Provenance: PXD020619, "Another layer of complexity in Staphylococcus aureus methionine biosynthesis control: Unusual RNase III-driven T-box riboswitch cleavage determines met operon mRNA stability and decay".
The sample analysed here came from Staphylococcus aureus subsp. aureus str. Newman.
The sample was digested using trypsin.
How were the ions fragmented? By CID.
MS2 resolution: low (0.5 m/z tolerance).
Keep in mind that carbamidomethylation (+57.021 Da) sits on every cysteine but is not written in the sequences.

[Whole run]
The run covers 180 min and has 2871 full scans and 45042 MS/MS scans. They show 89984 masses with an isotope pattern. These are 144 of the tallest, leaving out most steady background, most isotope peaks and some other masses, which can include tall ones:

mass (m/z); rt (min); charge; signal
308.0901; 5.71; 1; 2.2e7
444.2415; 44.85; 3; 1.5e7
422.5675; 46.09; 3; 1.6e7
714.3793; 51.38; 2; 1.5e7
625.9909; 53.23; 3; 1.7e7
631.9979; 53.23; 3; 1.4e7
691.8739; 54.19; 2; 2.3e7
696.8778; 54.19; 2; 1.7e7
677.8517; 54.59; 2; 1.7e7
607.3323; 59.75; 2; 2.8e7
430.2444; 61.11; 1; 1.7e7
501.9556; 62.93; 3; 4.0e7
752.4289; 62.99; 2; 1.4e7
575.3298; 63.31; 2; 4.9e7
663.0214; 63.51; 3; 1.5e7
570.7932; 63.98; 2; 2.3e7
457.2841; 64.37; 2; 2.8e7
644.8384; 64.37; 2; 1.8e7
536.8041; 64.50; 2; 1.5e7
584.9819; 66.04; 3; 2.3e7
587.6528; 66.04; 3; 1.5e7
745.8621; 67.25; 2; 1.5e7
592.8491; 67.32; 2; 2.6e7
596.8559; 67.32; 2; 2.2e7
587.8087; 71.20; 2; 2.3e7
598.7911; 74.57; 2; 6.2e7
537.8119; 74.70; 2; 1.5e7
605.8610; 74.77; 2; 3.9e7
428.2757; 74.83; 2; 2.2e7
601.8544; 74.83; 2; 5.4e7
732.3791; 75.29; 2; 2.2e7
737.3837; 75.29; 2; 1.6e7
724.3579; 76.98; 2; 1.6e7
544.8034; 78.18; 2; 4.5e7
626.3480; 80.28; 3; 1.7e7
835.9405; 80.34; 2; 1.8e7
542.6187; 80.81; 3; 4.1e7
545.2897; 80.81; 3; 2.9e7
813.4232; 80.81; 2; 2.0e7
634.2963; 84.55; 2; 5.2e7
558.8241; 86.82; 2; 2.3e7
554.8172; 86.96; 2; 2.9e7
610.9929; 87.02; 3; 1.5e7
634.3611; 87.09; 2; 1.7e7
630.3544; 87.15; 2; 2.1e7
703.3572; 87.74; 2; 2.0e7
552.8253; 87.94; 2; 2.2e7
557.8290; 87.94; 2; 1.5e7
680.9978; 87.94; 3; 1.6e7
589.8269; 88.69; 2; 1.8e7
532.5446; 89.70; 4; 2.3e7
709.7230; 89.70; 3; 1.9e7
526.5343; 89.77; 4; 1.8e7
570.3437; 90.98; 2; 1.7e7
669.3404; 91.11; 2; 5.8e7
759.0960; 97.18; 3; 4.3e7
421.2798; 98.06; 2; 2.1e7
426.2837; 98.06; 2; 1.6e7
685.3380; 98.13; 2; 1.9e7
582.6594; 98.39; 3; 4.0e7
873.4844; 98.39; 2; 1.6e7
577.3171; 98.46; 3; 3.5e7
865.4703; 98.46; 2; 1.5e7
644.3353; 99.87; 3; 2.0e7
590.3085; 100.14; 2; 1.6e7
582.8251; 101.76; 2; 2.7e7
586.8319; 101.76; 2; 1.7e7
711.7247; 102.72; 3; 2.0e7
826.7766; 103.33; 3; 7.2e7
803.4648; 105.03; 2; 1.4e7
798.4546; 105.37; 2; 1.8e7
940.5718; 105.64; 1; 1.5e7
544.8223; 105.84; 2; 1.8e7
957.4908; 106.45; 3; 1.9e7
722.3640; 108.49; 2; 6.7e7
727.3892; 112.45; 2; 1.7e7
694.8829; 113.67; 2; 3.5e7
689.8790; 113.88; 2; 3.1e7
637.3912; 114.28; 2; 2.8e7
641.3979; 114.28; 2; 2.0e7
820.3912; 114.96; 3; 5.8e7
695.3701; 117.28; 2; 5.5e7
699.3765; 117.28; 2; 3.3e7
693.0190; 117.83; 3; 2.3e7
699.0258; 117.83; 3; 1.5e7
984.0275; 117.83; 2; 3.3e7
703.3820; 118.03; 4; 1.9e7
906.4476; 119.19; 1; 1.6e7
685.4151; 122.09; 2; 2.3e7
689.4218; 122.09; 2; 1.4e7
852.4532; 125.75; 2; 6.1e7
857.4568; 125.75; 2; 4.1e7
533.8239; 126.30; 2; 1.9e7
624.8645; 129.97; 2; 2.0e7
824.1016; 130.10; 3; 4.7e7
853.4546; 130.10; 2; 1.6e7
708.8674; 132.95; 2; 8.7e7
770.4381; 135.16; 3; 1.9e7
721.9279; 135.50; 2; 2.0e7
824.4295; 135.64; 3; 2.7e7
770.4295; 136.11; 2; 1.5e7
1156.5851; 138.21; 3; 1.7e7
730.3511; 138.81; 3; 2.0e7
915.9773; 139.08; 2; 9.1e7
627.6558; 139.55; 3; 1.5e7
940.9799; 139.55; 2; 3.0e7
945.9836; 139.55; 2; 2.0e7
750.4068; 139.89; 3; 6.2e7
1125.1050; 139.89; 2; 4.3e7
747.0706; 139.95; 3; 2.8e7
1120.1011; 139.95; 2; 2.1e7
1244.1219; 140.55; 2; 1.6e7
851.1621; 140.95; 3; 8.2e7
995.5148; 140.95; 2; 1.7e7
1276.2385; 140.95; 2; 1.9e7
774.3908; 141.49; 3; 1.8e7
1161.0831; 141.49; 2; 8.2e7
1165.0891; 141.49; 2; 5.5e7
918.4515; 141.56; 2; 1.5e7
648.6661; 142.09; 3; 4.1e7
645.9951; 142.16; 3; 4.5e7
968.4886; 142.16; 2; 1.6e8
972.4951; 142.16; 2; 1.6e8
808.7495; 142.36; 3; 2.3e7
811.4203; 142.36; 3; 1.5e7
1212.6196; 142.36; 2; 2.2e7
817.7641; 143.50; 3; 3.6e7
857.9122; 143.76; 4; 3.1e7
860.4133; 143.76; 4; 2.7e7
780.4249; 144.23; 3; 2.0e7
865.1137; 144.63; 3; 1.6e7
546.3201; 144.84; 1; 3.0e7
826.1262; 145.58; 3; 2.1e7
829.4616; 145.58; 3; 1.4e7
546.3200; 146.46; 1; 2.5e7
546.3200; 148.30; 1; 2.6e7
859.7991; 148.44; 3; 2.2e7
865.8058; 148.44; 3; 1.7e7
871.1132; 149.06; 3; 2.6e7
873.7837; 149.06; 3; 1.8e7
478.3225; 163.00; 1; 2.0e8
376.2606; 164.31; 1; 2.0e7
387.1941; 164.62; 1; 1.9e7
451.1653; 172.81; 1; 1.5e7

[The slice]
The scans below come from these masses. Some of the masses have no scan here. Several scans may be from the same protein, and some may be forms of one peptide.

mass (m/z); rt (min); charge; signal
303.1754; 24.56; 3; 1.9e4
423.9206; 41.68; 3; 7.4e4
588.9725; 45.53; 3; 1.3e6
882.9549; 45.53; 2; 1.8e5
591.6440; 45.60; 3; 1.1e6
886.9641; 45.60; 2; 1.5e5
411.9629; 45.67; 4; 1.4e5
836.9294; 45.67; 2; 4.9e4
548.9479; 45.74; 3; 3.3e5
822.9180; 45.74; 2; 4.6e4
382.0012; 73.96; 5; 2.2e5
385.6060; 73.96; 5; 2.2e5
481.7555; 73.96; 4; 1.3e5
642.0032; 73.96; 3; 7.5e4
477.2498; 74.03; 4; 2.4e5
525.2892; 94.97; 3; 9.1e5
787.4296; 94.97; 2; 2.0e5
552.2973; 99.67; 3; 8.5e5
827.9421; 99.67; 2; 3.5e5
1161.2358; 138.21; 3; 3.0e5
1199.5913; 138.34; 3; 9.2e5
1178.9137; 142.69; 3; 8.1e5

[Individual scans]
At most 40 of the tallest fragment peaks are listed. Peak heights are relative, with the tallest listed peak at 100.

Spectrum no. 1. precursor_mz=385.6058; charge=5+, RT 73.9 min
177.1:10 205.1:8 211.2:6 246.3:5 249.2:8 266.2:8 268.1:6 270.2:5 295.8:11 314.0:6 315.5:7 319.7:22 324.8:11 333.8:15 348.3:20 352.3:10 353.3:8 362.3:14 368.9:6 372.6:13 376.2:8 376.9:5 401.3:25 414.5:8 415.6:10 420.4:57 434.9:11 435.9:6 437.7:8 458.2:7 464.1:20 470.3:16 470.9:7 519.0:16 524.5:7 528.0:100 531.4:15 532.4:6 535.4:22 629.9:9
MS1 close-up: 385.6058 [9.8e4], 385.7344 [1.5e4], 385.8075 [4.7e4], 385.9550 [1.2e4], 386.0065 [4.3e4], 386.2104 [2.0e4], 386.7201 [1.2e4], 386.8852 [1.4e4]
Labelled peaks: y7^2 434.9 | y8^2 +A 470.3 | y9^2 +D 528.0 | y11^2 +GF 629.9 | b2 +VR[Label:13C(6)15N(4)] 266.2 | b4 +PG 420.4 | b5 +D 535.4 | b6^2 +M 333.8 | b7^2 +G 362.3 | b2-17 249.2
Rank 1: VR[Label:13C(6)15N(4)]PGDMGFDAVHLNLHK[Label:13C(6)15N(2)]
Confidence in the match: confident
Other contenders: none

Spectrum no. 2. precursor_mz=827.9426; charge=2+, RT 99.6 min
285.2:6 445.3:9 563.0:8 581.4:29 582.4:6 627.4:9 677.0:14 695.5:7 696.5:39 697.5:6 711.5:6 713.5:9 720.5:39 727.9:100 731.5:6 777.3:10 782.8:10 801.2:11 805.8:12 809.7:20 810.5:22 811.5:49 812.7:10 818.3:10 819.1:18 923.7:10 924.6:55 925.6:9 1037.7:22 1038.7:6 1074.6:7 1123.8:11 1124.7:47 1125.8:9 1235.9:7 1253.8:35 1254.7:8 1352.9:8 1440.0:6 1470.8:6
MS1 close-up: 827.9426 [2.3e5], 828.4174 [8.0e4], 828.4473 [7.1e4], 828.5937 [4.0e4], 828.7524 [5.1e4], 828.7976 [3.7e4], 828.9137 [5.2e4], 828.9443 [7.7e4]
Labelled peaks: y3 +FIR[Label:13C(6)15N(4)] 445.3 | y4 +K[Label:13C(6)15N(2)] 581.4 | y5 +D 696.5 | y6 +D 811.5 | y7 +L 924.6 | y8 +L 1037.7 | y9 +S 1124.7 | y9^2 563.0 | y10 +E 1253.8 | y10^2 627.4 | y11 +V 1352.9 | y11^2 677.0 | y12 +S 1440.0 | y12^2 720.5 | b7 731.5 | b10 +LDD 1074.6 | b13 +K[Label:13C(6)15N(2)]FI 1470.8 | y10-18 1235.9 | y12-18^2 711.5 | b3-18 285.2 | b7-18 713.5 | precursor-18^2 819.1 | y4+i 582.4 | y5+i 697.5 | y6+i 812.7 | y7+i 925.6 | y8+i 1038.7 | y9+i 1125.8 | y10+i 1254.7
Rank 1: TNSVESLLDDK[Label:13C(6)15N(2)]FIR[Label:13C(6)15N(4)]
Confidence in the match: confident
Other contenders: none

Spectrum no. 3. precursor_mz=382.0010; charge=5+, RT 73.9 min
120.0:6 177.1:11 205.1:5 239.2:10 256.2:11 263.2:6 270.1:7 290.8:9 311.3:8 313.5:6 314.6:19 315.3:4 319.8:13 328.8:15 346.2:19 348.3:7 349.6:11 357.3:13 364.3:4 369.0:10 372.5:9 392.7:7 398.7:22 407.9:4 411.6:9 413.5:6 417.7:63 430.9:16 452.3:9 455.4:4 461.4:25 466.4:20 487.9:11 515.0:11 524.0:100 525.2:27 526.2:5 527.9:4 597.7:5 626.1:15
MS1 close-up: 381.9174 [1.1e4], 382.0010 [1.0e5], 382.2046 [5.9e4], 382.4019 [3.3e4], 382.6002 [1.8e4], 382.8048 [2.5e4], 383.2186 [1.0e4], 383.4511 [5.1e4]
Labelled peaks: y8^2 466.4 | y10^3 +FD 398.7 | y11^2 +G 626.1 | y11^3 417.7 | y12^3 +M 461.4 | b2 +VR 256.2 | b3^2 +P 177.1 | b5^2 +GD 263.2 | b6^2 +M 328.8 | b7^2 +G 357.3 | b2-17 239.2 | b8^2 or y7^2 430.9 | y9^2 or b10^2 524.0 | Imm-F 120.0
Rank 1: VRPGDMGFDAVHLNLHK
Confidence in the match: confident
Other contenders: none

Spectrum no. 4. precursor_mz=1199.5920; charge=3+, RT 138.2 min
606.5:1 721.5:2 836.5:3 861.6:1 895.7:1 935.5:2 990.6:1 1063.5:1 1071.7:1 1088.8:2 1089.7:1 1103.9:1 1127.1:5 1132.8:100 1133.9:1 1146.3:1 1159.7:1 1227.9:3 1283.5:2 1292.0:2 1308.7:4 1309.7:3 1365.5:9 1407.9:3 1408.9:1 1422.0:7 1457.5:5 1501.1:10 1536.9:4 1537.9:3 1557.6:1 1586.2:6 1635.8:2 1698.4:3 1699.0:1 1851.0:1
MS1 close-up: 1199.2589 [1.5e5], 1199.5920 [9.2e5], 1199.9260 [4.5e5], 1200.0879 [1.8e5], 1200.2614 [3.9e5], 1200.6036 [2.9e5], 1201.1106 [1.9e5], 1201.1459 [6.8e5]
Labelled peaks: y20^2 1088.8 | y22^2 +YD 1227.9 | y23^2 +Q 1292.0 | y24^2 +F 1365.5 | y25^2 +L 1422.0 | y26^2 +A 1457.5 | y27^2 +S 1501.1 | y29^2 +GI 1586.2 | y31^2 +PQ 1698.4 | y31^3 1132.8
Rank 1: SIPQGISALFQYDVDATLEENKAQMADSVNNVK as its M+1 isotope
Confidence in the match: unlikely
Other contenders: SIPQGISALFQYDVDATLEENKAQMADSVN[Deamidated]NVK [unlikely]; SIPQGISALFQYDVDATLEENKAQMADSVNN[Deamidated]VK [unlikely]; SIPQGISALFQYDVDATLEEN[Deamidated]KAQMADSVNNVK [unlikely]
The extra dalton could be deamidation or an isotope peak.

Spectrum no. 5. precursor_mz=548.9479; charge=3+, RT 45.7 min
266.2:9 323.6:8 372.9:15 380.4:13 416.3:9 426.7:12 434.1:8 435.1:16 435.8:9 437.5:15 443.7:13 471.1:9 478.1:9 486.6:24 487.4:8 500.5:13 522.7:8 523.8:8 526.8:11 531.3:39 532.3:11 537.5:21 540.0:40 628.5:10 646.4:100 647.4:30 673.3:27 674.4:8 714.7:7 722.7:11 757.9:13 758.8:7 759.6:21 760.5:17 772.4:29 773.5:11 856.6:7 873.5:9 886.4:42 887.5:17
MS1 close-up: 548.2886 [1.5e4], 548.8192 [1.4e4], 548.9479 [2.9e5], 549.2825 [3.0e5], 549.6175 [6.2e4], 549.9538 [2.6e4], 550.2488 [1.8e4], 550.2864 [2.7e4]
Labelled peaks: y3 +LKR 416.3 | y4 +D 531.3 | y4^2 266.2 | y5 +D 646.4 | y6^2 +I 380.4 | y7 +N 873.5 | y7^2 437.5 | y12^2 722.7 | b6 673.3 | b7 +V 772.4 | b8 +N 886.4 | b8^2 443.7 | b9^2 +I 500.5 | y7-17 856.6 | y4+i 532.3 | y5+i 647.4 | b6+i 674.4 | b7+i 773.5 | b8+i 887.5
Rank 1: SNERGEVNIDDLKR
Confidence in the match: confident
Other contenders: none

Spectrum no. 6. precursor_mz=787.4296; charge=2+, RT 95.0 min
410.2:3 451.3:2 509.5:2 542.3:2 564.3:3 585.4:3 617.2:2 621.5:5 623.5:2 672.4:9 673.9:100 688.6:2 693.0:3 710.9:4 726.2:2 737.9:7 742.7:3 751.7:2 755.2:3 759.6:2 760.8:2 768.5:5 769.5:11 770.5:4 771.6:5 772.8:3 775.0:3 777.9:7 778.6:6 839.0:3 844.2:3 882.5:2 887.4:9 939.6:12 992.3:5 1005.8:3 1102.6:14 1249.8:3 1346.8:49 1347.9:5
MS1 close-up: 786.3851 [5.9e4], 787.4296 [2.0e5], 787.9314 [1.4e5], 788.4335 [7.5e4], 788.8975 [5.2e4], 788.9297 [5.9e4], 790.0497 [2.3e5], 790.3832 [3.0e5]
Labelled peaks: y3 +YLR 451.3 | y4 +I 564.3 | y5 +G 621.5 | y6 +F 768.5 | y7 +N 882.5 | y8 +G 939.6 | y9 +Y 1102.6 | y10 +F 1249.8 | y11 +P 1346.8 | y11^2 673.9 | y12^2 +K 737.9 | y11+i 1347.9
Rank 1: VKPFYGNFGIYLR
Confidence in the match: confident
Other contenders: none

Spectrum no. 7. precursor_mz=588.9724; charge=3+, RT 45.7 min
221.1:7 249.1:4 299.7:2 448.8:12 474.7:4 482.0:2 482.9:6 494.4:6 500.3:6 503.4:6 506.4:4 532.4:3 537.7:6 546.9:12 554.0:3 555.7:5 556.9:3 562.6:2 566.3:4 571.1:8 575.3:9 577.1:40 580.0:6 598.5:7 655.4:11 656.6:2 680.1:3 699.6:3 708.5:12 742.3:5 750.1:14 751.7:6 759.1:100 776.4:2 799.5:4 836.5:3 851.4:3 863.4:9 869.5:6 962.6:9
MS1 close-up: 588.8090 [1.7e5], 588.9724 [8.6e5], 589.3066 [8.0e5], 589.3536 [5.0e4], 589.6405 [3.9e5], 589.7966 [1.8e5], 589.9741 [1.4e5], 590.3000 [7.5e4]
Labelled peaks: y6 598.5 | y6^2 299.7 | y7 +G 655.4 | y9 +GS 799.5 | y10^2 +P 448.8 | y17^2 708.5 | y18^2 +T 759.1 | b2 +TF 249.1 | b10 869.5 | y18-18^2 750.1 | b10-18 851.4 | b13-18^2 546.9 | b14-18^2 575.3 | a2 221.1 | y7+i 656.6
Rank 1: TFTGPHGGGGPGSGPVGVVK
Confidence in the match: probable
Other contenders: none

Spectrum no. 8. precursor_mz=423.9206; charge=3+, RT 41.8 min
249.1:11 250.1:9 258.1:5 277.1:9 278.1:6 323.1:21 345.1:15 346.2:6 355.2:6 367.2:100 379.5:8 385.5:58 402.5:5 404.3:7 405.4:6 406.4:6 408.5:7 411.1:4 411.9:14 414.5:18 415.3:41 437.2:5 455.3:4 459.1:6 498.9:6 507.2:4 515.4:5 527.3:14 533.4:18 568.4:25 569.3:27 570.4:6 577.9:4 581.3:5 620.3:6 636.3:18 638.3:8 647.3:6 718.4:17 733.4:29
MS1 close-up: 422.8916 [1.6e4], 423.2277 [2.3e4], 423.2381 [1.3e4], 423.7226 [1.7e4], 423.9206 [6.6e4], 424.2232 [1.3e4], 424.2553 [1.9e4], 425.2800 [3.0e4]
Labelled peaks: y3 +IK[Label:13C(6)15N(2)]K[Label:13C(6)15N(2)] 404.3 | y4 +E 533.4 | y6^2 +GV 345.1 | y9^2 +K[Label:13C(6)15N(2)]ID 527.3 | y10^2 +T 577.9 | b5 581.3 | b6 +G 638.3 | y4-18 515.4 | b6-18 620.3
Rank 1: DTK[Label:13C(6)15N(2)]IDGVEIK[Label:13C(6)15N(2)]K[Label:13C(6)15N(2)]
Confidence in the match: confident
Other contenders: none

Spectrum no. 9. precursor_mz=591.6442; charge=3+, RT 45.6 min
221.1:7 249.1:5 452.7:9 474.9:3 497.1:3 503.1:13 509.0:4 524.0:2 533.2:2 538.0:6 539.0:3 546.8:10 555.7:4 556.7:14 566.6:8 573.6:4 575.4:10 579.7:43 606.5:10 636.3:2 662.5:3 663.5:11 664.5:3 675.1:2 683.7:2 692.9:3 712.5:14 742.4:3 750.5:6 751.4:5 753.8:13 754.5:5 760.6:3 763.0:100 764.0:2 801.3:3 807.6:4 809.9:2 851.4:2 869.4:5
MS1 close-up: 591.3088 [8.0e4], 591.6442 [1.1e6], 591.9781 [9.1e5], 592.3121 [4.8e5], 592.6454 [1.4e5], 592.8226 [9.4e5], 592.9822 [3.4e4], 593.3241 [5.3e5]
Relative to scan 7, the neutral mass is about 8.02 Da heavier. Shared peaks include scan 7's b2 and b10. Shifted by that mass, divided by the ion's charge: that scan's y6 to 606.5, y7 to 663.5, y9 to 807.6, y10^2 to 452.7, y17^2 to 712.5.
Labelled peaks: y6 606.5 | y7 +G 663.5 | y8 +S 750.5 | y9 +G 807.6 | y10^2 +P 452.7 | y17^2 712.5 | y18^2 +T 763.0 | b2 +TF 249.1 | b10 869.4 | b13^2 +PGS 555.7 | b18^2 760.6 | b19^2 +V 809.9 | b10-18 851.4 | b13-18^2 546.8 | b14-18^2 575.4 | a2 221.1 | y18-18^3 or b12-18^2 503.1 | y7+i 664.5
Rank 1: TFTGPHGGGGPGSGPVGVVK[Label:13C(6)15N(2)]
Confidence in the match: confident
Other contenders: none

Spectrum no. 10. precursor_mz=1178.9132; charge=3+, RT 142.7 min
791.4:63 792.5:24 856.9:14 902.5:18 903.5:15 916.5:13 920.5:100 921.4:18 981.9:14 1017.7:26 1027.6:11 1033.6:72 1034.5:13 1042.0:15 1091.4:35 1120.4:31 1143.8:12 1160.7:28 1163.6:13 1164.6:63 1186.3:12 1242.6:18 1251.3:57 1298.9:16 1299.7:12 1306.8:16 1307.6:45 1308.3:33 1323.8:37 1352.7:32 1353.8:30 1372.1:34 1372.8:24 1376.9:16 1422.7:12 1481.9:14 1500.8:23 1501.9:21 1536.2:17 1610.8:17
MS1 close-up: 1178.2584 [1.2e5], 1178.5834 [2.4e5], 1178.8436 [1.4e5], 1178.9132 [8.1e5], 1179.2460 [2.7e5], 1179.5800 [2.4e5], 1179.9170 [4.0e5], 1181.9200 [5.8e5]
Labelled peaks: y7 791.4 | y8 +E 920.5 | y9 +I 1033.6 | y10 +M 1164.6 | y12 +GM 1352.7 | y13 +E 1481.9 | y14 +E 1610.8 | y18^2 1017.7 | y24^2 1376.9 | b13 1500.8 | b20^2 1120.4 | b22^2 +MM 1251.3 | b23^2 +I 1307.6 | b24^2 +E 1372.1 | b27^2 +PTE 1536.2 | y8-18 902.5 | y20-18^2 1163.6 | b23-18^2 1298.9 | y19^2 or b19^2 1091.4 | y7+i 792.5 | y8+i 921.4 | y9+i 1034.5 | b13+i 1501.9
Rank 1: LLDFGVHPPTIYFPLNVEEGMMIEPTETESK as its M+1 isotope
Confidence in the match: likely
Other contenders: LLDFGVHPPTIYFPLN[Deamidated]VEEGMMIEPTETESK [unlikely]
The extra dalton could be deamidation or an isotope peak.

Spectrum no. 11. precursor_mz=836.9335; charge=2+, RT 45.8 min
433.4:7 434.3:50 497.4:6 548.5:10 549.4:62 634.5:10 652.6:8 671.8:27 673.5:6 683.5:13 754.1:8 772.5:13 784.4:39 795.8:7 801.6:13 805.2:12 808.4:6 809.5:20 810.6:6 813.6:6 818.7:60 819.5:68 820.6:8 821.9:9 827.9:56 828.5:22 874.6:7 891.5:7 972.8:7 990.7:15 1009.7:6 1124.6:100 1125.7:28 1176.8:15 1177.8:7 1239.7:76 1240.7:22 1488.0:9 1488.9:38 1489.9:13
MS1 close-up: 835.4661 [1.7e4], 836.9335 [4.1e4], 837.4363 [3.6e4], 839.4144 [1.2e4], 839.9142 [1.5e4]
Labelled peaks: y3 +LK[Label:13C(6)15N(2)]R[Label:13C(6)15N(4)] 434.3 | y4 +D 549.4 | y7 +NID 891.5 | y8 +V 990.7 | y10 +GE 1176.8 | y11^2 +R[Label:13C(6)15N(4)] 671.8 | b4 497.4 | b6 +GE 683.5 | b9 +VNI 1009.7 | b10 +D 1124.6 | b11 +D 1239.7 | b13 +LK[Label:13C(6)15N(2)] 1488.9 | y7-17 874.6 | y8-18 972.8 | precursor-18^2 827.9 | b10+i 1125.7 | y10+i 1177.8 | b11+i 1240.7 | b13+i 1489.9
Rank 1: SNER[Label:13C(6)15N(4)]GEVNIDDLK[Label:13C(6)15N(2)]R[Label:13C(6)15N(4)]
Confidence in the match: confident
Other contenders: none

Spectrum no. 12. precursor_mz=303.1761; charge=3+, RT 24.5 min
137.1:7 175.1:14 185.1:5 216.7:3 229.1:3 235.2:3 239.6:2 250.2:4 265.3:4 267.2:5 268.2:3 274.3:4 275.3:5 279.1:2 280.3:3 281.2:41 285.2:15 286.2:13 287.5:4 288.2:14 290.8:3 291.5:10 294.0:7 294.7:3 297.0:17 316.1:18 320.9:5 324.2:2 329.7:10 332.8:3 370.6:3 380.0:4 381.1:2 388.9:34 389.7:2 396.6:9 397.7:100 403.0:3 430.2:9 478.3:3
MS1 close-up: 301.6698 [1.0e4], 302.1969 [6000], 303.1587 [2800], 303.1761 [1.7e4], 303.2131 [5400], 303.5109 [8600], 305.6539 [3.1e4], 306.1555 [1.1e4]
Labelled peaks: y1 +R[Label:13C(6)15N(4)] 185.1 | y2 +M 316.1 | y3 +N 430.2 | y5^2 +VE 329.7 | y6^2 +K[Label:13C(6)15N(2)] 397.7 | b2 +LK[Label:13C(6)15N(2)] 250.2 | b3^2 +V 175.1 | b4 +E 478.3 | b5^2 +N 297.0 | y6-18^2 388.9
Rank 1: LK[Label:13C(6)15N(2)]VENMR[Label:13C(6)15N(4)]
Confidence in the match: confident
Other contenders: none

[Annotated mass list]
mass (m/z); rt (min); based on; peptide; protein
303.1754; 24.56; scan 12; LK[Label:13C(6)15N(2)]VENMR[Label:13C(6)15N(4)]; SAV1226
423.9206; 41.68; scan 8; DTK[Label:13C(6)15N(2)]IDGVEIK[Label:13C(6)15N(2)]K[Label:13C(6)15N(2)]; SAV1226
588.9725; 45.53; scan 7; TFTGPHGGGGPGSGPVGVVK; gcvPB
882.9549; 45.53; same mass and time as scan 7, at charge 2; TFTGPHGGGGPGSGPVGVVK; gcvPB
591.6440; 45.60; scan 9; TFTGPHGGGGPGSGPVGVVK[Label:13C(6)15N(2)]; gcvPB
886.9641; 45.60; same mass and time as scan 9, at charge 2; TFTGPHGGGGPGSGPVGVVK[Label:13C(6)15N(2)]; gcvPB
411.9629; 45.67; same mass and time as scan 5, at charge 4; SNERGEVNIDDLKR; gcvPB
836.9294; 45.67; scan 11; SNER[Label:13C(6)15N(4)]GEVNIDDLK[Label:13C(6)15N(2)]R[Label:13C(6)15N(4)]; gcvPB
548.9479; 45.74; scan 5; SNERGEVNIDDLKR; gcvPB
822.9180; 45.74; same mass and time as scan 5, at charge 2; SNERGEVNIDDLKR; gcvPB
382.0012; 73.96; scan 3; VRPGDMGFDAVHLNLHK; gcvPB
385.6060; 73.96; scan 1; VR[Label:13C(6)15N(4)]PGDMGFDAVHLNLHK[Label:13C(6)15N(2)]; gcvPB
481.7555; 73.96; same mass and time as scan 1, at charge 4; VR[Label:13C(6)15N(4)]PGDMGFDAVHLNLHK[Label:13C(6)15N(2)]; gcvPB
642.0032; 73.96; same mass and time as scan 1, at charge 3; VR[Label:13C(6)15N(4)]PGDMGFDAVHLNLHK[Label:13C(6)15N(2)]; gcvPB
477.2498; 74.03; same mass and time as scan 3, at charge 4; VRPGDMGFDAVHLNLHK; gcvPB
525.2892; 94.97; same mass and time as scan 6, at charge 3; VKPFYGNFGIYLR; gcvPB
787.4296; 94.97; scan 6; VKPFYGNFGIYLR; gcvPB
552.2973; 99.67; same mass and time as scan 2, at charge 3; TNSVESLLDDK[Label:13C(6)15N(2)]FIR[Label:13C(6)15N(4)]; gcvPB
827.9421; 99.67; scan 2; TNSVESLLDDK[Label:13C(6)15N(2)]FIR[Label:13C(6)15N(4)]; gcvPB
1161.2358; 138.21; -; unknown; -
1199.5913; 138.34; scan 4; SIPQGISALFQYDVDATLEENKAQMADSVNNVK as its M+1 isotope (uncertain); SAV1226
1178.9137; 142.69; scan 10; LLDFGVHPPTIYFPLNVEEGMMIEPTETESK as its M+1 isotope (uncertain); gcvPB

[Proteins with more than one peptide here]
- Scans 1, 2, 3, 5, 6, 7, 9, 10 and 11: 6 peptides of Probable glycine dehydrogenase (decarboxylating) subunit 2 (gcvPB, A6QH79). These scans cover residues 29-42, 192-205, 257-293, 324-336 and 404-434 of its 490 residues.
- Scans 4, 8 and 12: 3 peptides of Uncharacterized protein SAV1226 (SAV1226, Q99UP2). These scans cover residues 304-310, 413-445 and 455-465 of its 548 residues.